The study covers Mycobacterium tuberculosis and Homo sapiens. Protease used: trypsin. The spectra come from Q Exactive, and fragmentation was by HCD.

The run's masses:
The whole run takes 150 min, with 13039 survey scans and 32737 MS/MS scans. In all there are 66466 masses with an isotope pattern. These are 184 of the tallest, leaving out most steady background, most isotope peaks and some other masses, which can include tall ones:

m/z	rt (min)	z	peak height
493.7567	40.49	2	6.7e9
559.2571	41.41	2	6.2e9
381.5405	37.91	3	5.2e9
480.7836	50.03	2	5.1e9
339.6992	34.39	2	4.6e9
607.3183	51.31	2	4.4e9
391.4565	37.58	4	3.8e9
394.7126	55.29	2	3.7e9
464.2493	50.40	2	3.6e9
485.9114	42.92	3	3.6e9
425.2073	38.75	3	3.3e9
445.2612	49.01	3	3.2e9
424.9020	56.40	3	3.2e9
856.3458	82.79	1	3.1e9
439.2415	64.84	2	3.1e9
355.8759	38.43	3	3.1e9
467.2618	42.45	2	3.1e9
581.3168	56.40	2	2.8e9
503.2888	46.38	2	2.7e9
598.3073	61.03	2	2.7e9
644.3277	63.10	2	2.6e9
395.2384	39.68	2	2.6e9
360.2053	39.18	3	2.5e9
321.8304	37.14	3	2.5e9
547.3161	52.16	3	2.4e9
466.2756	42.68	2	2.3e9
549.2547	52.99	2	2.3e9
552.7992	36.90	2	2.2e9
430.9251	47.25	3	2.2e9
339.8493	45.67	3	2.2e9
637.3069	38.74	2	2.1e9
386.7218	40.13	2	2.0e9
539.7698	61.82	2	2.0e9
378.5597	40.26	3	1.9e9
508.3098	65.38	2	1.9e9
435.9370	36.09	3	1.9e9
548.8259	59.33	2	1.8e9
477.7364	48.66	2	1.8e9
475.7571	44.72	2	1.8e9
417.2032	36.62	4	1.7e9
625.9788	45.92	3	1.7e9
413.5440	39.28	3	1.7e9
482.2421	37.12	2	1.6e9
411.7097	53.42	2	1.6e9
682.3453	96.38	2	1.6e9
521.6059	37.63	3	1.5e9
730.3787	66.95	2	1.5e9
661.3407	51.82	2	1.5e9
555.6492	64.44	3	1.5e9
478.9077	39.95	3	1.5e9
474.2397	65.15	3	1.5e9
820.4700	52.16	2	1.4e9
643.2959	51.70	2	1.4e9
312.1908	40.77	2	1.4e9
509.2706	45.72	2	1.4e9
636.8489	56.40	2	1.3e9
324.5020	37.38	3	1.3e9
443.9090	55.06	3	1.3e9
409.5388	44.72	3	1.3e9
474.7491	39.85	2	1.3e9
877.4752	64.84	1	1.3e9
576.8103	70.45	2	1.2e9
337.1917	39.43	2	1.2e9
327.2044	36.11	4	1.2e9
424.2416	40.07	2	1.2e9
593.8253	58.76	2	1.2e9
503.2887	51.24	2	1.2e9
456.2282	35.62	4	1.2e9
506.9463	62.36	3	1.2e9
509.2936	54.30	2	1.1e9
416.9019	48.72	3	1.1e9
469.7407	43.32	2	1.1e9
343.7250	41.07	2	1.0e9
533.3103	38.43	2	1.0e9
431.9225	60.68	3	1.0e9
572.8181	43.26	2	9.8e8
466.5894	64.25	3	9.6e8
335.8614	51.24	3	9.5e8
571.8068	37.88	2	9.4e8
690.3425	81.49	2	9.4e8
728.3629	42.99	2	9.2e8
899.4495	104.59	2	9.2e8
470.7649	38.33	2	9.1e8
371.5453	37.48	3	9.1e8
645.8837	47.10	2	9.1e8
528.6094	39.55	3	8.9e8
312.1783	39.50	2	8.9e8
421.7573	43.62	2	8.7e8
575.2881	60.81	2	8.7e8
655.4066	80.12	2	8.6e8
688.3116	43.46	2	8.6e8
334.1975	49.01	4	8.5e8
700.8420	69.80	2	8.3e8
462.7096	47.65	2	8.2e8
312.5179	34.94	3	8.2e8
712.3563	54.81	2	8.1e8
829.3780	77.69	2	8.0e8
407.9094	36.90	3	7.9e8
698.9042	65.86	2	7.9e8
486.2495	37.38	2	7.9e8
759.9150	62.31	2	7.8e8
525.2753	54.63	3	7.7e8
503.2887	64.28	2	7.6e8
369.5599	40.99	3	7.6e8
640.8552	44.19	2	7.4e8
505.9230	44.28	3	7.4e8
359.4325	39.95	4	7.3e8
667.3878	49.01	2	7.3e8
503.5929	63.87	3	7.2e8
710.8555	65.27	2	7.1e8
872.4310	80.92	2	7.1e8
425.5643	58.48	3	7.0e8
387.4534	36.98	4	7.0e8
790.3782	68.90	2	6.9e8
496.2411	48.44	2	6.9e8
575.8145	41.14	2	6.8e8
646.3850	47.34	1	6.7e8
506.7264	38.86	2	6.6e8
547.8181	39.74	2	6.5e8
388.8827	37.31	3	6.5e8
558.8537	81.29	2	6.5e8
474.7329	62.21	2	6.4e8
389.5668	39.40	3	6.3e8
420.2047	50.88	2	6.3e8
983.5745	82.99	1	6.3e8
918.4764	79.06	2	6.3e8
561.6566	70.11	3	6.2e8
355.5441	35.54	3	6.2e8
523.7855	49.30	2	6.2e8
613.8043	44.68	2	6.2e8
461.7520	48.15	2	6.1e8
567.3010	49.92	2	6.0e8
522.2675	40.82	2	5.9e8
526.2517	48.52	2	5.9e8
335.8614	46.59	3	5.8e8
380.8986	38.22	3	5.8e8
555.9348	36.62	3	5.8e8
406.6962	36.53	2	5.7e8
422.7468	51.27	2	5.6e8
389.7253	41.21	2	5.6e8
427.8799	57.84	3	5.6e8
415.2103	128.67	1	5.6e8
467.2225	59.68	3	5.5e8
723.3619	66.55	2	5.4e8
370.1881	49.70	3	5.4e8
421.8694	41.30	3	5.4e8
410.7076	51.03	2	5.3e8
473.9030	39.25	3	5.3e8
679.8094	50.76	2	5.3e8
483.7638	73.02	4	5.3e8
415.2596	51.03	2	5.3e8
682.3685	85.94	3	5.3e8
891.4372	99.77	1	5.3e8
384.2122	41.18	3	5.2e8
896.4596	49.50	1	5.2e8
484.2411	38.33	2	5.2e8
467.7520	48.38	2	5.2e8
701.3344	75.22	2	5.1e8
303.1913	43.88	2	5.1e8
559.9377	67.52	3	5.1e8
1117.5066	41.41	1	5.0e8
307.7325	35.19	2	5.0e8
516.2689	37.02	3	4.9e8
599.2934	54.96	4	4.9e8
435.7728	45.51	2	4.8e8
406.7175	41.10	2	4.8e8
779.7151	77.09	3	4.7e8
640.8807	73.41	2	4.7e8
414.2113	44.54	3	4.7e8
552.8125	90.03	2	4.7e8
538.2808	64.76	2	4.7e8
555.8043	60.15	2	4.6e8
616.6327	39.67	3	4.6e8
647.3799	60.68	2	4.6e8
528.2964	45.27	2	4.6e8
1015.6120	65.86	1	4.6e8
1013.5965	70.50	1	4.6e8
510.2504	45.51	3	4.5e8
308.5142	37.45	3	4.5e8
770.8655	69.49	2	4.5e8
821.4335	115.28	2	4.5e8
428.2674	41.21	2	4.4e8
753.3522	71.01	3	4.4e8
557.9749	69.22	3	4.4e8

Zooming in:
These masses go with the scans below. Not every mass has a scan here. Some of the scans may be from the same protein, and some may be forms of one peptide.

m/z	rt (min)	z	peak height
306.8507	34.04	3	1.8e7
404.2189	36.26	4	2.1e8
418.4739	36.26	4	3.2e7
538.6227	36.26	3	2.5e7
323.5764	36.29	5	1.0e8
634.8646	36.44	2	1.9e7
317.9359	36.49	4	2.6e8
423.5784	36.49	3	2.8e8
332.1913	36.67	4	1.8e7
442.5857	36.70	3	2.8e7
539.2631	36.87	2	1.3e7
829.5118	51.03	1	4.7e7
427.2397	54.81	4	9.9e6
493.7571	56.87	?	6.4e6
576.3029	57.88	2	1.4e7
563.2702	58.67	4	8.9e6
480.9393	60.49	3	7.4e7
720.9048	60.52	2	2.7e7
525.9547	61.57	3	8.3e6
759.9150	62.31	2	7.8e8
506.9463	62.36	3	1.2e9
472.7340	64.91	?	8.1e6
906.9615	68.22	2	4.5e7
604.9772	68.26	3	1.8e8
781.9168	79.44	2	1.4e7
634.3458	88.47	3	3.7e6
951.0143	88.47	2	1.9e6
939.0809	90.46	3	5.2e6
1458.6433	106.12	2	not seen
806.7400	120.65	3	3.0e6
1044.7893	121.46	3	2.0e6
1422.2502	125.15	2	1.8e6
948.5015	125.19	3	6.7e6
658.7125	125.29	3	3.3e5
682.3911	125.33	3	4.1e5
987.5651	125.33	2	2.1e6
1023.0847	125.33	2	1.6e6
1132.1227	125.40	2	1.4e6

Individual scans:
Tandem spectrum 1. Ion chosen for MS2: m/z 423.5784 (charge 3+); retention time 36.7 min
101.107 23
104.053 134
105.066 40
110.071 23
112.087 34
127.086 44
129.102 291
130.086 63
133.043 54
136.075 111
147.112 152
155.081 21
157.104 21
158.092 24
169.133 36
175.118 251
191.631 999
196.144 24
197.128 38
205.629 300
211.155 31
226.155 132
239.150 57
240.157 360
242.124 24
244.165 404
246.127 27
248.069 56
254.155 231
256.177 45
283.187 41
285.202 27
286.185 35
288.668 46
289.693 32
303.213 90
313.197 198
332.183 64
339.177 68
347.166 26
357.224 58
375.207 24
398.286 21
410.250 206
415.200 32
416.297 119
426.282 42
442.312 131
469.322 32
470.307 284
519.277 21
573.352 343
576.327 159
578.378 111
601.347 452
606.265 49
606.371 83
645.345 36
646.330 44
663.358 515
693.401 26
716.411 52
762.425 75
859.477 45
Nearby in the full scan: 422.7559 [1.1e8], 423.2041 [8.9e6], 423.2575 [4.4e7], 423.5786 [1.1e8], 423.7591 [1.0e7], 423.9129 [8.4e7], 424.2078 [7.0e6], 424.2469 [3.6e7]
Candidate: VRGPPVSC[Carbamidomethyl]IKR, 0.99
From: Lactotransferrin (LTF, P02788)
Explained peaks: 175.118 [y1+], 303.213 [y2+], 416.297 [y3+], 576.327 [y4+], 288.668 [y4++], 663.358 [y5+], 332.183 [y5++], 762.425 [y6+], 859.477 [y7+], 256.177 [b2+], 313.197 [b3+], 157.104 [b3++], 410.250 [b4+], 205.629 [b4++], 254.155 [b5++], 606.371 [b6+], 693.401 [b7+], 158.092 [y1-NH3+], 286.185 [y2-NH3+], 398.286 [y3-H2O+], 645.345 [y5-H2O+], 646.330 [y5-NH3+], 239.150 [b2-NH3+], 285.202 [a3+], 578.378 [a6+], 101.107 [immonium K], 112.087 [immonium R-NH3], 133.043 [immonium C(cam)]

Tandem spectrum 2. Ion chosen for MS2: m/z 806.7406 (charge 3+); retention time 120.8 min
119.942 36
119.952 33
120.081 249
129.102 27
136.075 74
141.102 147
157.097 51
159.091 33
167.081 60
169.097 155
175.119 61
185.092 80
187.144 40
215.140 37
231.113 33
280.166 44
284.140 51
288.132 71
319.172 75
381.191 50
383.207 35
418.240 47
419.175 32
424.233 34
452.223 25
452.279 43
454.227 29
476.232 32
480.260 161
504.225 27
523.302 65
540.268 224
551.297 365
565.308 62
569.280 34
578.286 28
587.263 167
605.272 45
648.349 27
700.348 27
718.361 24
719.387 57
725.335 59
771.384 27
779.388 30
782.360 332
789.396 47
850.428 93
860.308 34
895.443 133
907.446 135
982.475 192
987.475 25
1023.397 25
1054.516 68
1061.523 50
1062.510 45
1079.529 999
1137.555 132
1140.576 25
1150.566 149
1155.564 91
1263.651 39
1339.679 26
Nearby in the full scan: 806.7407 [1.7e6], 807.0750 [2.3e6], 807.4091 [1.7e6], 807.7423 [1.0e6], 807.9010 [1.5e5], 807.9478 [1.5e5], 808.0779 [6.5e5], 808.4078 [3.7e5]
Candidate: APPWVPAMGFTLAPSLGC[Carbamidomethyl]FVGSR, 0.98
From: Translocator protein (TSPO, P30536)
Explained peaks: 175.119 [y1+], 319.172 [y3+], 418.240 [y4+], 565.308 [y5+], 725.335 [y6+], 782.360 [y7+], 895.443 [y8+], 982.475 [y9+], 1079.529 [y10+], 540.268 [y10++], 1150.566 [y11+], 1263.651 [y12+], 718.361 [y20+++], 169.097 [b2+], 551.297 [b5+], 648.349 [b6+], 719.387 [b7+], 850.428 [b8+], 907.446 [b9+], 1054.516 [b10+], 1155.564 [b11+], 1339.679 [b13+], 1061.523 [y10-H2O+], 1062.510 [y10-NH3+], 1137.555 [b11-H2O+], 141.102 [a2+], 523.302 [a5+], 129.102 [int(VG-CO)], 157.097 [int(VG)], 167.081 [int(PS-H2O)], 185.092 [int(PS)], 187.144 [int(TL-CO)], 215.140 [int(TL)], 284.140 [int(PW)], 381.191 [int(PPW)], 383.207 [int(PWV)], 480.260 [int(PPWV)], 504.225 [int(PAMGF)], 605.272 [int(PAMGFT)], 120.081 [immonium F], 159.091 [immonium W]

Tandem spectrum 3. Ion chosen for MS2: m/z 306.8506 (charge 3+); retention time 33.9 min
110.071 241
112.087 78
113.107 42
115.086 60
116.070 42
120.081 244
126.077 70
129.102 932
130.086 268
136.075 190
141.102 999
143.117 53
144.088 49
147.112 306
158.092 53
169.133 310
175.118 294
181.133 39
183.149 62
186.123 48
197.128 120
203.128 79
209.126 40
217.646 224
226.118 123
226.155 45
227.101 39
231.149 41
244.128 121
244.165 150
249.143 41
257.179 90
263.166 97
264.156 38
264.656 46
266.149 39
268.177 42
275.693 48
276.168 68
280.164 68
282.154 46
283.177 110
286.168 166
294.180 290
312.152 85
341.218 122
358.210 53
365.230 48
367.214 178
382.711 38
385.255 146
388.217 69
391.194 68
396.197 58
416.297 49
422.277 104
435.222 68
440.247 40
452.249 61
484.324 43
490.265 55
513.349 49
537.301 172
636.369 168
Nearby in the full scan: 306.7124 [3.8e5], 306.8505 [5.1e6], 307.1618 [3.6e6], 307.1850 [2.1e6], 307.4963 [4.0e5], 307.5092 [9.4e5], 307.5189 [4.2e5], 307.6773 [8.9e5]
Candidate: K[Carbamidomethyl]PVDKFK, 0.50; [Carbamidomethyl]-KPVDKFK, 0.40
The doubt is over which residue is modified.
From: Lactotransferrin (LTF, P02788)
Explained peaks for the leading candidate: 147.112 [y1+], 294.180 [y2+], 422.277 [y3+], 537.301 [y4+], 636.369 [y5+], 367.214 [y6++], 283.177 [b2+], 129.102 [y1-H2O+], 130.086 [y1-NH3+], 276.168 [y2-H2O+], 203.128 [y3-NH3++], 358.210 [y6-H2O++], 266.149 [b2-NH3+], 312.152 [int(PVD)], 391.194 [int(DKF)], 440.247 [int(PVDK)], 490.265 [int(VDKF)], 120.081 [immonium F]

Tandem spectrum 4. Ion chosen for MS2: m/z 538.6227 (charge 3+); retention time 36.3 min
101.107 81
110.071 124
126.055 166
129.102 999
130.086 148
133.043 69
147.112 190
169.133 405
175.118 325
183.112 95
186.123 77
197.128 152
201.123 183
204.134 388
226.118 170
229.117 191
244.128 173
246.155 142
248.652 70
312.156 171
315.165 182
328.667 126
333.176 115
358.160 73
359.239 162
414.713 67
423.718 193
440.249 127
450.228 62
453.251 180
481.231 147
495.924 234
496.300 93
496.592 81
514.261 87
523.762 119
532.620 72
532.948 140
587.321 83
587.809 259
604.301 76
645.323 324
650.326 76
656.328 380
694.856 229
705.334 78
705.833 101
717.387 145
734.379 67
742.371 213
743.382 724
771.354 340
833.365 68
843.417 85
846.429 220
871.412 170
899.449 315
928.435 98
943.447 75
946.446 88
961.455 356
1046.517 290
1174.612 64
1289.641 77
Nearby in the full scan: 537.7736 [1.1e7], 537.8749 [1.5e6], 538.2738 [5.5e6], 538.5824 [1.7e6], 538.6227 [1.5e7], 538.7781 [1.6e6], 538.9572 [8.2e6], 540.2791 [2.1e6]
Candidate: KPVDKFKDC[Carbamidomethyl]HLAR, 0.99
From: Lactotransferrin (LTF, P02788)
Explained peaks: 175.118 [y1+], 246.155 [y2+], 359.239 [y3+], 496.300 [y4+], 248.652 [y4++], 656.328 [y5+], 328.667 [y5++], 771.354 [y6+], 899.449 [y7+], 450.228 [y7++], 1046.517 [y8+], 523.762 [y8++], 1174.612 [y9+], 587.809 [y9++], 1289.641 [y10+], 645.323 [y10++], 694.856 [y11++], 743.382 [y12++], 495.924 [y12+++], 440.249 [b4+], 734.379 [y12-H2O++], 101.107 [a1+], 532.620 [precursor-H2O+++], 532.948 [precursor-NH3+++], 169.133 [int(PV-CO)], 197.128 [int(PV)], 244.128 [int(DK)], 312.156 [int(PVD)], 587.321 [int(PVDKF)], 110.071 [immonium H], 133.043 [immonium C(cam)]

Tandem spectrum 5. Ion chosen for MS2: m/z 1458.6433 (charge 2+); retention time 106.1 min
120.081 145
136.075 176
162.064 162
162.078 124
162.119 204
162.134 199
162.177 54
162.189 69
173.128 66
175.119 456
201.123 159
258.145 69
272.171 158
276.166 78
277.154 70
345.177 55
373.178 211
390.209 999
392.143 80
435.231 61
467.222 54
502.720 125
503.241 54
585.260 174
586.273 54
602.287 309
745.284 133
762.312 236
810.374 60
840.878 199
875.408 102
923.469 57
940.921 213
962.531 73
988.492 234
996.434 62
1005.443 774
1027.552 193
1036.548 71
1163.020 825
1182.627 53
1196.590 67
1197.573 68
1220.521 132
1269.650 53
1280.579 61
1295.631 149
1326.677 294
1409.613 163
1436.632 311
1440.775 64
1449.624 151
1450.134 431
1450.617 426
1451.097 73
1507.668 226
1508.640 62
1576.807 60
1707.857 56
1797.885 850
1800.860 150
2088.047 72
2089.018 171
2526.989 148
Candidate: TVFEDLSDEAERDEYELLC[Carbamidomethyl]PDNTR, 0.99
From: Lactotransferrin (LTF, P02788)
Explained peaks: 175.119 [y1+], 276.166 [y2+], 390.209 [y3+], 602.287 [y5+], 762.312 [y6+], 875.408 [y7+], 988.492 [y8+], 1280.579 [y10+], 1409.613 [y11+], 840.878 [y13++], 940.921 [y15++], 1005.443 [y16++], 1163.020 [y19++], 1220.521 [y20++], 201.123 [b2+], 1507.668 [b13+], 373.178 [y3-NH3+], 585.260 [y5-NH3+], 745.284 [y6-NH3+], 996.434 [y16-H2O++], 173.128 [a2+], 1449.624 [precursor-H2O++], 1450.134 [precursor-NH3++], 392.143 [int(FED)], 120.081 [immonium F], 136.075 [immonium Y]

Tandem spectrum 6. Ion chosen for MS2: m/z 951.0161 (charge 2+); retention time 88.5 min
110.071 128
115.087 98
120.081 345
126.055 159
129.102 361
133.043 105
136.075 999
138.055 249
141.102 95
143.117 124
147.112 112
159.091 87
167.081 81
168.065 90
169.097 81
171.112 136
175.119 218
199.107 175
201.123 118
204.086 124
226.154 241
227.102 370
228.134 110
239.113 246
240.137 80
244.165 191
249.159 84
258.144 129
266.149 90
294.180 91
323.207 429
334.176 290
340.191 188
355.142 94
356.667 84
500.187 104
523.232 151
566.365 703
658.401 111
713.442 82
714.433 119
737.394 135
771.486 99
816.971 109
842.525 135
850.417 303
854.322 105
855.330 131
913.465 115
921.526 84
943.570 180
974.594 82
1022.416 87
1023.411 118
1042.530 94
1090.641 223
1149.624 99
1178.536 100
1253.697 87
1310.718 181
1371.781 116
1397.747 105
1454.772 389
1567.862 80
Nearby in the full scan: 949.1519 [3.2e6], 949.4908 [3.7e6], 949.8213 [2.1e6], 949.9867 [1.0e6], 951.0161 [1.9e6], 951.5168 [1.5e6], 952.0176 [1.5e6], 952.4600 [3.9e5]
Candidate: GLYLGSGYFTAIQNLRK, 0.99
From: Lactotransferrin (LTF, P02788)
Explained peaks: 147.112 [y1+], 658.401 [y5+], 771.486 [y6+], 842.525 [y7+], 943.570 [y8+], 1090.641 [y9+], 1253.697 [y10+], 1310.718 [y11+], 1397.747 [y12+], 1454.772 [y13+], 1567.862 [y14+], 171.112 [b2+], 334.176 [b3+], 129.102 [y1-H2O+], 143.117 [a2+], 258.144 [int(LGS)], 120.081 [immonium F], 136.075 [immonium Y]

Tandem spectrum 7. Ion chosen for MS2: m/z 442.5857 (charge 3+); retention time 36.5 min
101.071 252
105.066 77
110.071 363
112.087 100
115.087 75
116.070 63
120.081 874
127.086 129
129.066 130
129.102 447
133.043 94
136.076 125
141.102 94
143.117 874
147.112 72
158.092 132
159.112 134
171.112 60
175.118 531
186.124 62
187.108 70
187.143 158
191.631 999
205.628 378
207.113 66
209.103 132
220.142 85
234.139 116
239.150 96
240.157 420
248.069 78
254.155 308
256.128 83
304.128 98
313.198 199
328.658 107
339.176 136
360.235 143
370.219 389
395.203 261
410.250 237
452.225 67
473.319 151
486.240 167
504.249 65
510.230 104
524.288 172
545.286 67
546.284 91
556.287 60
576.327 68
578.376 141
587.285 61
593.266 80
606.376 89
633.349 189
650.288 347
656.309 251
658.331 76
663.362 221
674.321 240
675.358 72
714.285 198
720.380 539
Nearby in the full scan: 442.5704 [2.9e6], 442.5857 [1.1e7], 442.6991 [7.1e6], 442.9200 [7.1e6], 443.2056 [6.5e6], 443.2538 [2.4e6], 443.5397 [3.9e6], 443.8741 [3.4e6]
Against scan 1, this peptide measures about 57.02 Da heavier. Recurring here: scan 1's b3+, b4+, b4++, b5++, b6+ and y1+. Shifted by that mass: scan 1's y2+ to 360.235, y3+ to 473.319, y4+ to 633.349, y5+ to 720.380.
Candidate: VRGPPVSC[Carbamidomethyl]IK[Carbamidomethyl]R, 0.90
From: Lactotransferrin (LTF, P02788)
Explained peaks: 175.118 [y1+], 360.235 [y2+], 473.319 [y3+], 633.349 [y4+], 720.380 [y5+], 313.198 [b3+], 410.250 [b4+], 205.628 [b4++], 254.155 [b5++], 606.376 [b6+], 158.092 [y1-NH3+], 239.150 [b2-NH3+], 120.081 [b2-NH3++], 578.376 [a6+], 112.087 [immonium R-NH3], 133.043 [immonium C(cam)]

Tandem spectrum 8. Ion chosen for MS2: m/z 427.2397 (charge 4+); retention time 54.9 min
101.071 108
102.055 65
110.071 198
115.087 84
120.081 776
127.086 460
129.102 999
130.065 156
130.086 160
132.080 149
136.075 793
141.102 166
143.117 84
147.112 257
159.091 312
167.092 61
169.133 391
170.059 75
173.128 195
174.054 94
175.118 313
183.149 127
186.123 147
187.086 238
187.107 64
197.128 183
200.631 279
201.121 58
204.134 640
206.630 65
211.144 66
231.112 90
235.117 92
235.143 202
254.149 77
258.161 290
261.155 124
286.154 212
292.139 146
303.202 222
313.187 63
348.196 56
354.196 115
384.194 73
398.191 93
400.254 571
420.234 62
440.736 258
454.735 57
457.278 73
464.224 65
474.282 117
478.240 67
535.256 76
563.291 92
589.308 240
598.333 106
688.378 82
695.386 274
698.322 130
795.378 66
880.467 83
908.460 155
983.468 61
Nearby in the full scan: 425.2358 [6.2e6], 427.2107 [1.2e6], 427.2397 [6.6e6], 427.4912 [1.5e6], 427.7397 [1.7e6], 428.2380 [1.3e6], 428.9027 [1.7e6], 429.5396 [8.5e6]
Candidate: VWPH[Carbamidomethyl]KDYPLIPVGK, 0.25; VWPHK[Carbamidomethyl]DYPLIPVGK, 0.05; VWPHKD[Carbamidomethyl]YPLIPVGK, 0.05; something unlisted, 0.65
The doubt is over which residue is modified.
From: Catalase (CAT, P04040), if the peptide is right
Explained peaks for the leading candidate: 147.112 [y1+], 204.134 [y2+], 303.202 [y3+], 400.254 [y4+], 200.631 [y4++], 286.154 [b2+], 983.468 [b7+], 129.102 [y1-H2O+], 130.086 [y1-NH3+], 186.123 [y2-H2O+], 187.107 [y2-NH3+], 258.161 [a2+], 254.149 [int(PVG)], 420.234 [int(PH[Carbamidomethyl]K)], 698.322 [int(PH[Carbamidomethyl]KDY)], 795.378 [int(PH[Carbamidomethyl]KDYP)], 110.071 [immonium H], 136.075 [immonium Y], 159.091 [immonium W]

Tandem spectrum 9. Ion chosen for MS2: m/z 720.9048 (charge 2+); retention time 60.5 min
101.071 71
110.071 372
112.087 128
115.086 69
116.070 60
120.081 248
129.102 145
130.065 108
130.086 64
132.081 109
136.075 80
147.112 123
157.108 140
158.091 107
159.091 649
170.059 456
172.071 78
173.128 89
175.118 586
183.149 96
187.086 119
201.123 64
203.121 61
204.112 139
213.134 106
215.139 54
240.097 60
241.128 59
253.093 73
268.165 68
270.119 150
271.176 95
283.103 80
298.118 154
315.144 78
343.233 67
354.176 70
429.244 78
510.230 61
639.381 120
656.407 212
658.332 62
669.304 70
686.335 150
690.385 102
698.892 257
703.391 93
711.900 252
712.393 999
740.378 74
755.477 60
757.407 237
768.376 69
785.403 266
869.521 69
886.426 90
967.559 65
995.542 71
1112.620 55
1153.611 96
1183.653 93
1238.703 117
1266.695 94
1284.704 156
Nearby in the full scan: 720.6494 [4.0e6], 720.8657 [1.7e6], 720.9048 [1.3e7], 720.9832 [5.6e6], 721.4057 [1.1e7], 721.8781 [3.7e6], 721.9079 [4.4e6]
Candidate: RTAGWNVPIGTLR, 0.99
From: Lactotransferrin (LTF, P02788)
Explained peaks: 175.118 [y1+], 656.407 [y6+], 755.477 [y7+], 869.521 [y8+], 1112.620 [y10+], 1183.653 [y11+], 1284.704 [y12+], 686.335 [b6+], 785.403 [b7+], 995.542 [b9+], 1153.611 [b11+], 1266.695 [b12+], 157.108 [y1-H2O+], 158.091 [y1-NH3+], 271.176 [y2-NH3+], 429.244 [y4-NH3+], 639.381 [y6-NH3+], 241.128 [b2-NH3+], 669.304 [b6-NH3+], 768.376 [b7-NH3+], 757.407 [a7+], 1238.703 [a12+], 711.900 [precursor-H2O++], 712.393 [precursor-NH3++], 215.139 [int(TL)], 268.165 [int(PIG)], 315.144 [int(AGW)], 112.087 [immonium R-NH3], 159.091 [immonium W]

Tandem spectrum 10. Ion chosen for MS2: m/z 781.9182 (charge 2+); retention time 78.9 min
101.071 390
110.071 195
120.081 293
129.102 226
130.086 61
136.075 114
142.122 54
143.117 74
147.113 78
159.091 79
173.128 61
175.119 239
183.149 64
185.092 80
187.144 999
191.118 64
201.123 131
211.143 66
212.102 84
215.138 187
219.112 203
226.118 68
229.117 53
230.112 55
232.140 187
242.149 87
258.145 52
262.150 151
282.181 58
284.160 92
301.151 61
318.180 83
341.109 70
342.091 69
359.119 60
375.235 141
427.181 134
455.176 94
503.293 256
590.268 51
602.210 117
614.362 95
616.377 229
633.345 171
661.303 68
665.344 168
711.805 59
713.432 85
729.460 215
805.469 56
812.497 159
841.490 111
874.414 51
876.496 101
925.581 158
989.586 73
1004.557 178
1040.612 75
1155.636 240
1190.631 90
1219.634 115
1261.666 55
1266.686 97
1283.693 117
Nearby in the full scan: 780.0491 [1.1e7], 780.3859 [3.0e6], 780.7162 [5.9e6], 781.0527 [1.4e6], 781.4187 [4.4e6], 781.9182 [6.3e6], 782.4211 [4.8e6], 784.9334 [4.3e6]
Candidate: TTVAWYQVSPLAAR, 0.90
From: Translocator protein (TSPO, P30536)
Explained peaks: 175.119 [y1+], 614.362 [y6+], 713.432 [y7+], 841.490 [y8+], 1004.557 [y9+], 1190.631 [y10+], 1261.666 [y11+], 185.092 [b2-H2O+], 284.160 [b3-H2O+], 101.071 [immonium Q], 136.075 [immonium Y], 159.091 [immonium W]

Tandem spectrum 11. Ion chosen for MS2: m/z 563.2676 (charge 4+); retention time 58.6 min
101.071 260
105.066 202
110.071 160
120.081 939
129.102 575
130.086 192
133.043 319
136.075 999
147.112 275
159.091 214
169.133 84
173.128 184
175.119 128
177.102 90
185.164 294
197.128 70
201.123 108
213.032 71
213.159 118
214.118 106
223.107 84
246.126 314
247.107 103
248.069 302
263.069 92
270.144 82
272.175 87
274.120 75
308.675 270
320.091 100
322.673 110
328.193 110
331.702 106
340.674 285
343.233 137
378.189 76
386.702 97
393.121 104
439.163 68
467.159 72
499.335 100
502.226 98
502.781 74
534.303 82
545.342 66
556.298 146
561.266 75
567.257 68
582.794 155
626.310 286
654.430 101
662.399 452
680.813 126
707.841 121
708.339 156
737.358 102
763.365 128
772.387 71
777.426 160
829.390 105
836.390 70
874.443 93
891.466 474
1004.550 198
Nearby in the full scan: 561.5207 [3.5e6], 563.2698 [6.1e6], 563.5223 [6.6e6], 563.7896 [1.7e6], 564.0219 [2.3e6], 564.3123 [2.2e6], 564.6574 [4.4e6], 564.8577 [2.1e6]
Candidate: LKDM[Oxidation]GFQYSC[Carbamidomethyl]INDYRPVK, 0.90
From: ADP-ribosyl cyclase/cyclic ADP-ribose hydrolase 2 (BST1, Q10588)
Explained peaks: 147.112 [y1+], 343.233 [y3+], 499.335 [y4+], 662.399 [y5+], 331.702 [y5++], 777.426 [y6+], 891.466 [y7+], 1004.550 [y8+], 502.781 [y8++], 582.794 [y9++], 626.310 [y10++], 707.841 [y11++], 561.266 [b5+], 708.339 [b6+], 836.390 [b7+], 129.102 [y1-H2O+], 130.086 [y1-NH3+], 874.443 [y7-NH3+], 169.133 [int(PV-CO)], 197.128 [int(PV)], 246.126 [int(C[Carbamidomethyl]I-CO)], 248.069 [int(SC[Carbamidomethyl])], 263.069 [int(DM[Oxidation])], 274.120 [int(C[Carbamidomethyl]I)], 320.091 [int(DM[Oxidation]G)], 467.159 [int(DM[Oxidation]GF)], 101.071 [immonium Q], 120.081 [immonium F], 133.043 [immonium C(cam)], 136.075 [immonium Y]

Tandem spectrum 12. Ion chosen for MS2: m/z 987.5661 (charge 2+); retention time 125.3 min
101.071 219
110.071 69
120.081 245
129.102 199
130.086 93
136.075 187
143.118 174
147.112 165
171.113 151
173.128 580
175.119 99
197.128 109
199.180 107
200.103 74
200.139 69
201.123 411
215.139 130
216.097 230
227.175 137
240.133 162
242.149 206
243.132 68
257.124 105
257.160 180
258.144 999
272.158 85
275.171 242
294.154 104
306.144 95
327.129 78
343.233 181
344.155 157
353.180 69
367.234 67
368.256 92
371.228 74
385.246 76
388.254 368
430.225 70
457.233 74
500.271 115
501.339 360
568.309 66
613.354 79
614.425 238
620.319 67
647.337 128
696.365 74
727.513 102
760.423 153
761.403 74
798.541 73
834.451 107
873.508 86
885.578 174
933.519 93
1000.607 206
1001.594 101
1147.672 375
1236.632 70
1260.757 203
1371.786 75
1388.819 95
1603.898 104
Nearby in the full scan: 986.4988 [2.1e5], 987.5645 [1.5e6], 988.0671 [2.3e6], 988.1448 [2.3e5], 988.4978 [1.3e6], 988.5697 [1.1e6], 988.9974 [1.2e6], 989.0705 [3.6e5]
Candidate: TVGLSQQLFDSALLLLQK, 0.99
From: BPI fold-containing family B member 2 (BPIFB2, Q8N4F0)
Explained peaks: 147.112 [y1+], 275.171 [y2+], 388.254 [y3+], 501.339 [y4+], 614.425 [y5+], 727.513 [y6+], 798.541 [y7+], 885.578 [y8+], 1000.607 [y9+], 1147.672 [y10+], 1260.757 [y11+], 1388.819 [y12+], 1603.898 [y14+], 201.123 [b2+], 258.144 [b3+], 371.228 [b4+], 129.102 [y1-H2O+], 130.086 [y1-NH3+], 257.160 [y2-H2O+], 1371.786 [y12-NH3+], 240.133 [b3-H2O+], 568.309 [b6-H2O+], 696.365 [b7-H2O+], 173.128 [a2+], 343.233 [a4+], 143.118 [int(GL-CO)], 171.113 [int(GL)], 199.180 [int(LL-CO)], 216.097 [int(SQ)], 227.175 [int(LL)], 242.149 [int(QL)], 257.124 [int(QQ)], 272.158 [int(SAL)], 344.155 [int(SQQ)], 385.246 [int(SALL)], 101.071 [immonium Q], 120.081 [immonium F]

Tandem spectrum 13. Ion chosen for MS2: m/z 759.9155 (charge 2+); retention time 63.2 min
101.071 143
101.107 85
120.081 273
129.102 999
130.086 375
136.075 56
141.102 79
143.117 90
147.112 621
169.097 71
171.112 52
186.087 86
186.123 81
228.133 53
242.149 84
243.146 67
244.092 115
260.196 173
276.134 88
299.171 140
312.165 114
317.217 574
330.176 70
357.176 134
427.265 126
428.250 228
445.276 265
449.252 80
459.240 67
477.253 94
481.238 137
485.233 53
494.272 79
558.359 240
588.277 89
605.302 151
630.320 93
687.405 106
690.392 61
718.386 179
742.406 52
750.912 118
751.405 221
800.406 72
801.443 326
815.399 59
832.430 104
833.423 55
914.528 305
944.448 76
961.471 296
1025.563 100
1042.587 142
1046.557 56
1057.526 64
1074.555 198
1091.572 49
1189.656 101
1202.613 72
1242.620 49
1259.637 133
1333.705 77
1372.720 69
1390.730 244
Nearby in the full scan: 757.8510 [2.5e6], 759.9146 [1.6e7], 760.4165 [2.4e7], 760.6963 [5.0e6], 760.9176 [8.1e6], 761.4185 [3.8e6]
Candidate: KGGSFQLNELQGLK, 0.99
From: Lactotransferrin (LTF, P02788)
Explained peaks: 147.112 [y1+], 260.196 [y2+], 317.217 [y3+], 445.276 [y4+], 558.359 [y5+], 687.405 [y6+], 801.443 [y7+], 914.528 [y8+], 1042.587 [y9+], 1189.656 [y10+], 1333.705 [y12+], 1390.730 [y13+], 186.123 [b2+], 243.146 [b3+], 330.176 [b4+], 605.302 [b6+], 718.386 [b7+], 832.430 [b8+], 961.471 [b9+], 481.238 [b9++], 1074.555 [b10+], 1202.613 [b11+], 1259.637 [b12+], 630.320 [b12++], 1372.720 [b13+], 129.102 [y1-H2O+], 130.086 [y1-NH3+], 427.265 [y4-H2O+], 428.250 [y4-NH3+], 449.252 [y8-NH3++], 1025.563 [y9-NH3+], 169.097 [b2-NH3+], 312.165 [b4-H2O+], 588.277 [b6-NH3+], 815.399 [b8-NH3+], 944.448 [b9-NH3+], 1057.526 [b10-NH3+], 101.107 [a1+], 690.392 [a7+], 1046.557 [a10+], 750.912 [precursor-H2O++], 751.405 [precursor-NH3++], 143.117 [int(GL-CO)], 171.112 [int(GL)], 186.087 [int(QG)], 228.133 [int(LN)], 242.149 [int(QL)], 244.092 [int(NE)], 276.134 [int(FQ)], 299.171 [int(LQG)], 357.176 [int(LNE)], 485.233 [int(QLNE)], 101.071 [immonium Q], 120.081 [immonium F]

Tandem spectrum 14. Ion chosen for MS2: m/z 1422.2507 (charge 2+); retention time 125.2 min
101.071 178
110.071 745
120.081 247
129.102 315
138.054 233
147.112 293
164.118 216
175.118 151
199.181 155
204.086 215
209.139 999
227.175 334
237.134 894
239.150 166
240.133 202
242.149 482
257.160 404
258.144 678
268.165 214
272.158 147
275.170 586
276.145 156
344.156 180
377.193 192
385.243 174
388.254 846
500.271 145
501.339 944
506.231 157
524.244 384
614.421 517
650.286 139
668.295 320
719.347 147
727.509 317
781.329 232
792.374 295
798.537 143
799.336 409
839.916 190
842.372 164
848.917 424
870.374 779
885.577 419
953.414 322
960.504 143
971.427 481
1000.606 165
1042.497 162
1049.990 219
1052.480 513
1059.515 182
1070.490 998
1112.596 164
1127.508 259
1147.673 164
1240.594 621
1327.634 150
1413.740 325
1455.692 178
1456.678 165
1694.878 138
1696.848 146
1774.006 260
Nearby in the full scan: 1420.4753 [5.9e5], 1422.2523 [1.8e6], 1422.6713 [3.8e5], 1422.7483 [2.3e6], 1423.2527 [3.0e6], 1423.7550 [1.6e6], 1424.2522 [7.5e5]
Compared with scan 12, the neutral mass is about 869.37 Da heavier. Recurring here: scan 12's y3+, y4+, y5+, y6+, y7+, y8+, y9+ and y10+. Shifted by that mass: that scan's b2+ to 1070.490 (b11+ here), b3+ to 1127.508 (b12+ here), b4+ to 1240.594 (b13+ here).
Candidate: HVGTEGSMATVGLSQQLFDSALLLLQK, 0.99
From: BPI fold-containing family B member 2 (BPIFB2, Q8N4F0)
Explained peaks: 147.112 [y1+], 275.170 [y2+], 388.254 [y3+], 501.339 [y4+], 614.421 [y5+], 727.509 [y6+], 798.537 [y7+], 885.577 [y8+], 1000.606 [y9+], 1147.673 [y10+], 1774.006 [y16+], 237.134 [b2+], 524.244 [b5+], 668.295 [b7+], 799.336 [b8+], 870.374 [b9+], 971.427 [b10+], 1070.490 [b11+], 1127.508 [b12+], 1240.594 [b13+], 1327.634 [b14+], 1455.692 [b15+], 792.374 [b16++], 848.917 [b17++], 129.102 [y1-H2O+], 257.160 [y2-H2O+], 258.144 [y2-NH3+], 276.145 [b3-H2O+], 377.193 [b4-H2O+], 506.231 [b5-H2O+], 650.286 [b7-H2O+], 781.329 [b8-H2O+], 953.414 [b10-H2O+], 1052.480 [b11-H2O+], 719.347 [b15-H2O++], 839.916 [b17-H2O++], 1049.990 [b21-H2O++], 209.139 [a2+], 1042.497 [a11+], 1413.740 [precursor-NH3++], 199.181 [int(LL-CO)], 227.175 [int(LL)], 242.149 [int(QL)], 272.158 [int(ATV)], 344.156 [int(SQQ)], 385.243 [int(SALL)], 101.071 [immonium Q], 110.071 [immonium H], 120.081 [immonium F]

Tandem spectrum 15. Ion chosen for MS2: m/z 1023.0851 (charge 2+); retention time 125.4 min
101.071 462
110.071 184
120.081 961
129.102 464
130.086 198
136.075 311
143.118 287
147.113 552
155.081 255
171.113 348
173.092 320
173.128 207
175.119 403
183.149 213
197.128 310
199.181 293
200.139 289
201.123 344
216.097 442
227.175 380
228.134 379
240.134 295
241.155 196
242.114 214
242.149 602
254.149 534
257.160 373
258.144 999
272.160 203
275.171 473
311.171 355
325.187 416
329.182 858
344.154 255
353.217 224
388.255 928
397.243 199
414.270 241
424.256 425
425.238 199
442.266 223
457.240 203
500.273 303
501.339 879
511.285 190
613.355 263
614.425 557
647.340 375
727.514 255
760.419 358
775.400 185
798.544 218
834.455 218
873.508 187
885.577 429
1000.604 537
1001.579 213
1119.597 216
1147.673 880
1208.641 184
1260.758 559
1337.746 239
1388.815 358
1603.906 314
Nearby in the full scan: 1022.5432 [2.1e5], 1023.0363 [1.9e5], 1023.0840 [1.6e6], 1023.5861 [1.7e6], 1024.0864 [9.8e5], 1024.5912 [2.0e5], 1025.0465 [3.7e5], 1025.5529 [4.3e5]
Relative to scan 12, this peptide measures about 71.04 Da heavier. The two peak together, so the shorter may have broken off the longer in the ion source. Shared peaks include that scan's y6+, y7+, y8+, y9+, y10+, y11+, y12+ and y14+. Shifted by that mass: scan 12's b2+ to 272.160 (b3+ here), b3+ to 329.182 (b4+ here), b4+ to 442.266 (b5+ here).
Candidate: ATVGLSQQLFDSALLLLQK, 0.99
From: BPI fold-containing family B member 2 (BPIFB2, Q8N4F0)
Explained peaks: 147.113 [y1+], 275.171 [y2+], 388.255 [y3+], 501.339 [y4+], 614.425 [y5+], 727.514 [y6+], 798.544 [y7+], 885.577 [y8+], 1000.604 [y9+], 1147.673 [y10+], 1260.758 [y11+], 1388.815 [y12+], 1603.906 [y14+], 173.092 [b2+], 272.160 [b3+], 329.182 [b4+], 442.266 [b5+], 129.102 [y1-H2O+], 130.086 [y1-NH3+], 257.160 [y2-H2O+], 258.144 [y2-NH3+], 155.081 [b2-H2O+], 254.149 [b3-H2O+], 311.171 [b4-H2O+], 424.256 [b5-H2O+], 511.285 [b6-H2O+], 414.270 [a5+], 143.118 [int(GL-CO)], 171.113 [int(GL)], 173.128 [int(TV-CO)], 199.181 [int(LL-CO)], 201.123 [int(TV)], 216.097 [int(SQ)], 227.175 [int(LL)], 242.149 [int(QL)], 344.154 [int(SQQ)], 457.240 [int(LSQQ)], 101.071 [immonium Q], 120.081 [immonium F]

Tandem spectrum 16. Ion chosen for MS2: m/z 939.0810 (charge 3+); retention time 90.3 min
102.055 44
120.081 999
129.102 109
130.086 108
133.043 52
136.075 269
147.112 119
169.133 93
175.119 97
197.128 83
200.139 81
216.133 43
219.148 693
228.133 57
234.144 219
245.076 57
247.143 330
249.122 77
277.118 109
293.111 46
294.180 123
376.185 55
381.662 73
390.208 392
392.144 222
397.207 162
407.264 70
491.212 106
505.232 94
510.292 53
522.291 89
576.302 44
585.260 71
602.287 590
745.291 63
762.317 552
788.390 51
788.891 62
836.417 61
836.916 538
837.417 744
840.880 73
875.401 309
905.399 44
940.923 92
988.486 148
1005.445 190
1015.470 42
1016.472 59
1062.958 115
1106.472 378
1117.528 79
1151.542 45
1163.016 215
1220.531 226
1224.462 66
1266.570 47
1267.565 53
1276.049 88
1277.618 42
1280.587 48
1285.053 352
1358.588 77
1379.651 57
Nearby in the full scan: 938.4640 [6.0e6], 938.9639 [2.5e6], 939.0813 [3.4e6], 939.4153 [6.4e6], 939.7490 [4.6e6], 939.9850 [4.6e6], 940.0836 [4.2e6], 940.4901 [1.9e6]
Against scan 5, the neutral mass is about 101.05 Da lighter. Shared peaks include scan 5's y7+, y8+, y10+, y13++, y15++, y16++, y19++ and y20++.
Candidate: VFEDLSDEAERDEYELLC[Carbamidomethyl]PDNTR, 0.99
From: Lactotransferrin (LTF, P02788)
Explained peaks: 175.119 [y1+], 390.208 [y3+], 505.232 [y4+], 602.287 [y5+], 762.317 [y6+], 381.662 [y6++], 875.401 [y7+], 988.486 [y8+], 1117.528 [y9+], 1280.587 [y10+], 840.880 [y13++], 905.399 [y14++], 940.923 [y15++], 1005.445 [y16++], 1062.958 [y17++], 1106.472 [y18++], 1163.016 [y19++], 1220.531 [y20++], 1285.053 [y21++], 1358.588 [y22++], 247.143 [b2+], 376.185 [b3+], 491.212 [b4+], 585.260 [y5-NH3+], 745.291 [y6-NH3+], 1276.049 [y21-H2O++], 219.148 [a2+], 245.076 [int(ED)], 249.122 [int(FE-CO)], 277.118 [int(FE)], 293.111 [int(EY)], 392.144 [int(FED)], 102.055 [immonium E], 120.081 [immonium F], 133.043 [immonium C(cam)], 136.075 [immonium Y]

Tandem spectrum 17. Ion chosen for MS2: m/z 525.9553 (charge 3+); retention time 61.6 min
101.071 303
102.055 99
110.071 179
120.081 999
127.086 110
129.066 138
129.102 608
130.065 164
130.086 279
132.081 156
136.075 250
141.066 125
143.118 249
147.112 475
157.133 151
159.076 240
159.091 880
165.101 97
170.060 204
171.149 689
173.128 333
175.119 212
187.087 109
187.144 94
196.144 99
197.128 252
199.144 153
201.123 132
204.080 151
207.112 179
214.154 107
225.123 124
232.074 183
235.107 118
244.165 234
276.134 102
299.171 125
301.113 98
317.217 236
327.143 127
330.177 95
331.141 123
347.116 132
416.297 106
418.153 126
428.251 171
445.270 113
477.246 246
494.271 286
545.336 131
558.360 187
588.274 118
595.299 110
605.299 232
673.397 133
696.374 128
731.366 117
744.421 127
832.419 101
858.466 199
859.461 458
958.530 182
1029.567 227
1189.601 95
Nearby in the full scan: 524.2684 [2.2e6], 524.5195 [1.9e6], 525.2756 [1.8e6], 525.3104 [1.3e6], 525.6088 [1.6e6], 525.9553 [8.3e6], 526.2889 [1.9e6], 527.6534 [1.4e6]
Relative to scan 13, this peptide measures about 57.03 Da heavier. Shared peaks include scan 13's b4+, b6+, b8+, y1+, y3+, y4+ and y5+. Moved by the same mass: that scan's y6+ to 744.421, y7+ to 858.466.
Candidate: KGGSFQLNE[Carbamidomethyl]LQGLK, 0.90
From: Lactotransferrin (LTF, P02788)
Explained peaks: 147.112 [y1+], 317.217 [y3+], 445.270 [y4+], 558.360 [y5+], 744.421 [y6+], 858.466 [y7+], 330.177 [b4+], 477.246 [b5+], 605.299 [b6+], 832.419 [b8+], 129.102 [y1-H2O+], 130.086 [y1-NH3+], 428.251 [y4-NH3+], 588.274 [b6-NH3+], 299.171 [int(LQG)], 101.071 [immonium Q], 120.081 [immonium F]

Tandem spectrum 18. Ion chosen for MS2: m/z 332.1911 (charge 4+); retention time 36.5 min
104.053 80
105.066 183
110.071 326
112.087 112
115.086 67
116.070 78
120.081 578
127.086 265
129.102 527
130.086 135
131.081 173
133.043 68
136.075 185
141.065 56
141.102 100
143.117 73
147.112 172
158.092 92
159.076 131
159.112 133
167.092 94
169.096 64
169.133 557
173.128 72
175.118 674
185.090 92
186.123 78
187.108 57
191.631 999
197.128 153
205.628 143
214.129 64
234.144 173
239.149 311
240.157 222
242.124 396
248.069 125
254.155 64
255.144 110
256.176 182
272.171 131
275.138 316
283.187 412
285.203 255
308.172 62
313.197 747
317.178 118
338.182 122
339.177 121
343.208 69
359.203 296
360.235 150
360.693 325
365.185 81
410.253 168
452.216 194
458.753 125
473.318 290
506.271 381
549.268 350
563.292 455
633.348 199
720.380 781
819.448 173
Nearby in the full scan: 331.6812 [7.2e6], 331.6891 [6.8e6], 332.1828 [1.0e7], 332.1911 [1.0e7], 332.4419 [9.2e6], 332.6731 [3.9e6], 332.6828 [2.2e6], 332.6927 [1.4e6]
The same neutral mass as scan 7, at another charge and at about the same time. Recurring here: that scan's b4+, b4++, b5++, y1+, y2+, y3+, y4+ and y5+.
Candidate: VRGPPVSC[Carbamidomethyl]IK[Carbamidomethyl]R, 0.90
From: Lactotransferrin (LTF, P02788)
Explained peaks: 175.118 [y1+], 360.235 [y2+], 473.318 [y3+], 633.348 [y4+], 317.178 [y4++], 720.380 [y5+], 360.693 [y5++], 819.448 [y6+], 458.753 [y7++], 256.176 [b2+], 313.197 [b3+], 410.253 [b4+], 205.628 [b4++], 254.155 [b5++], 158.092 [y1-NH3+], 343.208 [y2-NH3+], 239.149 [b2-NH3+], 120.081 [b2-NH3++], 285.203 [a3+], 112.087 [immonium R-NH3], 133.043 [immonium C(cam)]

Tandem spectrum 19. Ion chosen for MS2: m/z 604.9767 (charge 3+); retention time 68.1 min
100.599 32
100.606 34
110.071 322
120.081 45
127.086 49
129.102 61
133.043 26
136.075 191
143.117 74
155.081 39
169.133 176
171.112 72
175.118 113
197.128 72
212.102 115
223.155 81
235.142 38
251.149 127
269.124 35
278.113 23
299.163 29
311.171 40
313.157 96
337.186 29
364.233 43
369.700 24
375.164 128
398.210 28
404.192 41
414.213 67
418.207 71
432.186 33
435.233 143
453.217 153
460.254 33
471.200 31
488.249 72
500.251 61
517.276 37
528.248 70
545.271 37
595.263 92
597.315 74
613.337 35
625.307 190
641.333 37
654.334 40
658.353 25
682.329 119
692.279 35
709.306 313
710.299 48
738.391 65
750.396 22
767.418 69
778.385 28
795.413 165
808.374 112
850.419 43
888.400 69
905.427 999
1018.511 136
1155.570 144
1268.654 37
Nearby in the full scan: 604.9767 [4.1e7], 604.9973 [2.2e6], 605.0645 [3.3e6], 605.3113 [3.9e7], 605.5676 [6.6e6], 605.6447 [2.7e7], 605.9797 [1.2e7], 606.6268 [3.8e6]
Candidate: LGPNYLHIPVNC[Carbamidomethyl]PYR, 0.99
From: Catalase (CAT, P04040)
Explained peaks: 175.118 [y1+], 435.233 [y3+], 595.263 [y4+], 709.306 [y5+], 808.374 [y6+], 905.427 [y7+], 453.217 [y7++], 1018.511 [y8+], 1155.570 [y9+], 1268.654 [y10+], 850.419 [y14++], 171.112 [b2+], 545.271 [b5+], 658.353 [b6+], 795.413 [b7+], 398.210 [b7++], 418.207 [y3-NH3+], 692.279 [y5-NH3+], 888.400 [y7-NH3+], 528.248 [b5-NH3+], 641.333 [b6-NH3+], 778.385 [b7-NH3+], 143.117 [a2+], 517.276 [a5+], 767.418 [a7+], 127.086 [int(GP-CO)], 155.081 [int(GP)], 169.133 [int(PV-CO)], 197.128 [int(PV)], 212.102 [int(PN)], 223.155 [int(LH-CO)], 251.149 [int(LH)], 269.124 [int(GPN)], 278.113 [int(NY)], 311.171 [int(PVN)], 364.233 [int(LHI)], 375.164 [int(PNY)], 414.213 [int(YLH)], 432.186 [int(GPNY)], 471.200 [int(PVNC[Carbamidomethyl])], 488.249 [int(PNYL)], 625.307 [int(PNYLH)], 738.391 [int(PNYLHI)], 110.071 [immonium H], 133.043 [immonium C(cam)], 136.075 [immonium Y]

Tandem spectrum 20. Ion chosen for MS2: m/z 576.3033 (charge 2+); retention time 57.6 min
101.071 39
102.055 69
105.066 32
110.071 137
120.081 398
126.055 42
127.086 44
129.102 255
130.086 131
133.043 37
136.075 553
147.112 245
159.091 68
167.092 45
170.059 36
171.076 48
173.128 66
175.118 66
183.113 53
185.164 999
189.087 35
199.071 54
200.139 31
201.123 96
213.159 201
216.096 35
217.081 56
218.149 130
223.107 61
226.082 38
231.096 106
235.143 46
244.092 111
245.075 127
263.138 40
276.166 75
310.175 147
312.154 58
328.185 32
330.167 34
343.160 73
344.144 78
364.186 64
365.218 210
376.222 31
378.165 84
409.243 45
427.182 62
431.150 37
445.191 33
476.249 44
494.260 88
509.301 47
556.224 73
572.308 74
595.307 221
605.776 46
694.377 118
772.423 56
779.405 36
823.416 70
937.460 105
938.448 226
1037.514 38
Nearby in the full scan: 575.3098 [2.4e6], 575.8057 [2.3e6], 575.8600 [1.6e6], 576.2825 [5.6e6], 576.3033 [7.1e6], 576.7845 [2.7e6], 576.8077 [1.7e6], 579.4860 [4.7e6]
Candidate: DEVLVDIGYK isolated at M+1, 0.99
From: Small ribosomal subunit protein bS1 (rpsA, A0A0B5G5X8, Mycobacterium tuberculosis)
Explained peaks: 147.112 [y1+], 310.175 [y2+], 595.307 [y5+], 694.377 [y6+], 245.075 [b2+], 344.144 [b3+], 129.102 [y1-H2O+], 130.086 [y1-NH3+], 823.416 [b8-H2O+], 217.081 [a2+], 328.185 [int(LVD)], 102.055 [immonium E], 136.075 [immonium Y]

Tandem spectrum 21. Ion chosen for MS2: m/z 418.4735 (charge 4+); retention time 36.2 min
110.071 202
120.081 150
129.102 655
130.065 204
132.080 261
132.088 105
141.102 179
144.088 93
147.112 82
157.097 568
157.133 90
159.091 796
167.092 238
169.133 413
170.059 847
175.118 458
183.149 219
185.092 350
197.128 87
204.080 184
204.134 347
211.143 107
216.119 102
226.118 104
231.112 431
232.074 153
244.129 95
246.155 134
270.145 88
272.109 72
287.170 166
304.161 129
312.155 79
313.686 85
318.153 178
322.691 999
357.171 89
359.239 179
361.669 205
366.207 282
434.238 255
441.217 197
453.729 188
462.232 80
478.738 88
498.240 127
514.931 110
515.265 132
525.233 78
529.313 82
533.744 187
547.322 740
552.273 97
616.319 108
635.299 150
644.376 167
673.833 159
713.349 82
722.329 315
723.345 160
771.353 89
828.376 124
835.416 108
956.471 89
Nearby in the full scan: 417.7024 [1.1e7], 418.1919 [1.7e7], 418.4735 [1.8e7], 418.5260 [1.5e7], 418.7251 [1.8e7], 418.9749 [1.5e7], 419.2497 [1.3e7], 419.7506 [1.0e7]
Candidate: KPVDKFKDC[Carbamidomethyl]H[Carbamidomethyl]LAR, 0.40; something unlisted, 0.60
From: Lactotransferrin (LTF, P02788), if the peptide is right
Explained peaks: 175.118 [y1+], 246.155 [y2+], 359.239 [y3+], 713.349 [y5+], 828.376 [y6+], 956.471 [y7+], 478.738 [y7++], 552.273 [y8++], 616.319 [y9++], 673.833 [y10++], 514.931 [y12+++], 110.071 [immonium H], 120.081 [immonium F], 515.265 [y12+++ 13C]

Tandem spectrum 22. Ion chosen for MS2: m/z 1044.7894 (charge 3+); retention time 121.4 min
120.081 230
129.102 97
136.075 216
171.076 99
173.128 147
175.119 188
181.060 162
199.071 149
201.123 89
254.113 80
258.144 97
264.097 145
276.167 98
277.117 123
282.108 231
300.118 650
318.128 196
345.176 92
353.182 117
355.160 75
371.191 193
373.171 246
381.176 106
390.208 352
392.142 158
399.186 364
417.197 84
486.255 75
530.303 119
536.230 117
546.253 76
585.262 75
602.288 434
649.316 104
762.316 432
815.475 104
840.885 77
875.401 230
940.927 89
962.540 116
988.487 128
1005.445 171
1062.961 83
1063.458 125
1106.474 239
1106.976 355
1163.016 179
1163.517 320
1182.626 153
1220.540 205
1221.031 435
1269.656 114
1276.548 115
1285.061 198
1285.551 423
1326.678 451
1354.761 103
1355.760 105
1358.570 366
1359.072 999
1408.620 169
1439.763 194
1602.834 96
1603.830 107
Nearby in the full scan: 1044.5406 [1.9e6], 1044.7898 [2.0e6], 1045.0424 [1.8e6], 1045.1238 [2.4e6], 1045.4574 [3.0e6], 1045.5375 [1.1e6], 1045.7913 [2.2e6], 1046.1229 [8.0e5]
Compared with scan 5, this peptide measures about 216.07 Da heavier. Shared peaks include that scan's y6+, y7+, y8+, y13++, y15++, y16++, y19++ and y20++. Moved by the same mass: scan 5's b2+ to 417.197 (b4+ here).
Candidate: ESTVFEDLSDEAERDEYELLC[Carbamidomethyl]PDNTR, 0.99
From: Lactotransferrin (LTF, P02788)
Explained peaks: 175.119 [y1+], 276.167 [y2+], 390.208 [y3+], 602.288 [y5+], 762.316 [y6+], 875.401 [y7+], 988.487 [y8+], 840.885 [y13++], 940.927 [y15++], 1005.445 [y16++], 1062.961 [y17++], 1106.474 [y18++], 1163.016 [y19++], 1220.540 [y20++], 1285.061 [y21++], 318.128 [b3+], 417.197 [b4+], 585.262 [y5-NH3+], 1276.548 [y21-NH3++], 199.071 [b2-H2O+], 300.118 [b3-H2O+], 399.186 [b4-H2O+], 546.253 [b5-H2O+], 173.128 [int(TV-CO)], 201.123 [int(TV)], 277.117 [int(FE)], 392.142 [int(FED)], 120.081 [immonium F], 136.075 [immonium Y], 1063.458 [y17++ 13C], 1106.976 [y18++ 13C], 1163.517 [y19++ 13C], 1221.031 [y20++ 13C], 1285.551 [y21++ 13C]

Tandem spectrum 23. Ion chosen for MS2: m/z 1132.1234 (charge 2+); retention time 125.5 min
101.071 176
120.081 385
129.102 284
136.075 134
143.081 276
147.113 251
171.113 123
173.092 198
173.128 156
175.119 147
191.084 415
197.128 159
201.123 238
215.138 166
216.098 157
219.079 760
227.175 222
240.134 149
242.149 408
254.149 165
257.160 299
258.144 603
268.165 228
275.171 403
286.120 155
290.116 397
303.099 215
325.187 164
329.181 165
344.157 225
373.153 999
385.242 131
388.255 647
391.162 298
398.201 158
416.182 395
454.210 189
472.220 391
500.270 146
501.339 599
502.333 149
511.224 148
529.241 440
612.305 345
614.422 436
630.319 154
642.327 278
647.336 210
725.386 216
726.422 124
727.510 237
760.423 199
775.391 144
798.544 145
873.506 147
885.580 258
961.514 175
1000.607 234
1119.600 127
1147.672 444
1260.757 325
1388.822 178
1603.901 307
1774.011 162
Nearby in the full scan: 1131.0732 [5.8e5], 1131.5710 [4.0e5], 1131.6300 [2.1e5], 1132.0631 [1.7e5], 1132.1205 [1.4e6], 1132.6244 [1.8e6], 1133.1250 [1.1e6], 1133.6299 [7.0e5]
Relative to scan 15, this peptide measures about 218.08 Da heavier. The peaks in common include that scan's y6+, y7+, y8+, y9+, y10+, y11+, y12+ and y14+. Moved by the same mass: that scan's b2+ to 391.162 (b4+ here).
Candidate: SMATVGLSQQLFDSALLLLQK, 0.99
From: BPI fold-containing family B member 2 (BPIFB2, Q8N4F0)
Explained peaks: 147.113 [y1+], 275.171 [y2+], 388.255 [y3+], 501.339 [y4+], 614.422 [y5+], 727.510 [y6+], 798.544 [y7+], 885.580 [y8+], 1000.607 [y9+], 1147.672 [y10+], 1260.757 [y11+], 1388.822 [y12+], 1603.901 [y14+], 1774.011 [y16+], 219.079 [b2+], 290.116 [b3+], 391.162 [b4+], 129.102 [y1-H2O+], 257.160 [y2-H2O+], 258.144 [y2-NH3+], 373.153 [b4-H2O+], 472.220 [b5-H2O+], 529.241 [b6-H2O+], 642.327 [b7-H2O+], 191.084 [a2+], 171.113 [int(GL)], 173.092 [int(AT)], 173.128 [int(TV-CO)], 201.123 [int(TV)], 216.098 [int(SQ)], 227.175 [int(LL)], 242.149 [int(QL)], 329.181 [int(LSQ)], 344.157 [int(SQQ)], 385.242 [int(SALL)], 101.071 [immonium Q], 120.081 [immonium F]

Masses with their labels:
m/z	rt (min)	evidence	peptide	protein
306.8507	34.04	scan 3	K[Carbamidomethyl]PVDKFK (site uncertain)	LTF
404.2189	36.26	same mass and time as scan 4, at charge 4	KPVDKFKDC[Carbamidomethyl]HLAR	LTF
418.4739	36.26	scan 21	KPVDKFKDC[Carbamidomethyl]H[Carbamidomethyl]LAR (only a guess)	LTF, if the peptide is right
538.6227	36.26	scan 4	KPVDKFKDC[Carbamidomethyl]HLAR	LTF
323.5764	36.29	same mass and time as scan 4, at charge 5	KPVDKFKDC[Carbamidomethyl]HLAR	LTF
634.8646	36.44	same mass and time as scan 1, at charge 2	VRGPPVSC[Carbamidomethyl]IKR	LTF
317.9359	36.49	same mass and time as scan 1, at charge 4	VRGPPVSC[Carbamidomethyl]IKR	LTF
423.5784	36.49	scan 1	VRGPPVSC[Carbamidomethyl]IKR	LTF
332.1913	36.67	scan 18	VRGPPVSC[Carbamidomethyl]IK[Carbamidomethyl]R	LTF
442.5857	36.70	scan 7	VRGPPVSC[Carbamidomethyl]IK[Carbamidomethyl]R	LTF
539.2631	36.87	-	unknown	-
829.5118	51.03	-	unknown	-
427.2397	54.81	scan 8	VWPH[Carbamidomethyl]KDYPLIPVGK (only a guess)	CAT, if the peptide is right
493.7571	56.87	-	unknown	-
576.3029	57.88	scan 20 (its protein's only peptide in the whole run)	DEVLVDIGYK isolated at M+1	rpsA (rests on one peptide)
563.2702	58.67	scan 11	LKDM[Oxidation]GFQYSC[Carbamidomethyl]INDYRPVK	BST1
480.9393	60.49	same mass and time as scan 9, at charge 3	RTAGWNVPIGTLR	LTF
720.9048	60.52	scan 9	RTAGWNVPIGTLR	LTF
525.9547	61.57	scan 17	KGGSFQLNE[Carbamidomethyl]LQGLK	LTF
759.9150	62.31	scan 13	KGGSFQLNELQGLK	LTF
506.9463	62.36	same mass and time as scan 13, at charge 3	KGGSFQLNELQGLK	LTF
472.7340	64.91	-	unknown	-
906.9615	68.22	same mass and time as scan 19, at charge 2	LGPNYLHIPVNC[Carbamidomethyl]PYR	CAT
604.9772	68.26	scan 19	LGPNYLHIPVNC[Carbamidomethyl]PYR	CAT
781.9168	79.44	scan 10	TTVAWYQVSPLAAR	TSPO
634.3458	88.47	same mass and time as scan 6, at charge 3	GLYLGSGYFTAIQNLRK	LTF
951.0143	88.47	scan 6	GLYLGSGYFTAIQNLRK	LTF
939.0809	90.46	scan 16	VFEDLSDEAERDEYELLC[Carbamidomethyl]PDNTR	LTF
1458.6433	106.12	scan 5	TVFEDLSDEAERDEYELLC[Carbamidomethyl]PDNTR	LTF
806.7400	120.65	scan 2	APPWVPAMGFTLAPSLGC[Carbamidomethyl]FVGSR	TSPO
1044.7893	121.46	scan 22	ESTVFEDLSDEAERDEYELLC[Carbamidomethyl]PDNTR	LTF
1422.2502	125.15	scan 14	HVGTEGSMATVGLSQQLFDSALLLLQK	BPIFB2
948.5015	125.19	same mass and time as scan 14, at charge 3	HVGTEGSMATVGLSQQLFDSALLLLQK	BPIFB2
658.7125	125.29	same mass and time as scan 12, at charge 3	TVGLSQQLFDSALLLLQK	BPIFB2
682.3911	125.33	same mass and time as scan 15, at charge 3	ATVGLSQQLFDSALLLLQK	BPIFB2
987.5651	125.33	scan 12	TVGLSQQLFDSALLLLQK	BPIFB2
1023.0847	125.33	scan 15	ATVGLSQQLFDSALLLLQK	BPIFB2
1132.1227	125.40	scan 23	SMATVGLSQQLFDSALLLLQK	BPIFB2

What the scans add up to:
- Scans 1, 3, 4, 5, 6, 7, 9, 13, 16, 17, 18 and 22: 9 peptides of Lactotransferrin (LTF, P02788). These scans cover residues 48-58, 119-132, 140-152, 230-268 and 336-352 of its 710 residues. Scan 21 may belong here too.
- Scans 2 and 10: 2 peptides of Translocator protein (TSPO, P30536). These scans cover residues 2-24 and 122-135 of its 169 residues.
- Scans 12, 14, 15 and 23: 4 peptides of BPI fold-containing family B member 2 (BPIFB2, Q8N4F0). These scans cover residues 247-273 of its 458 residues.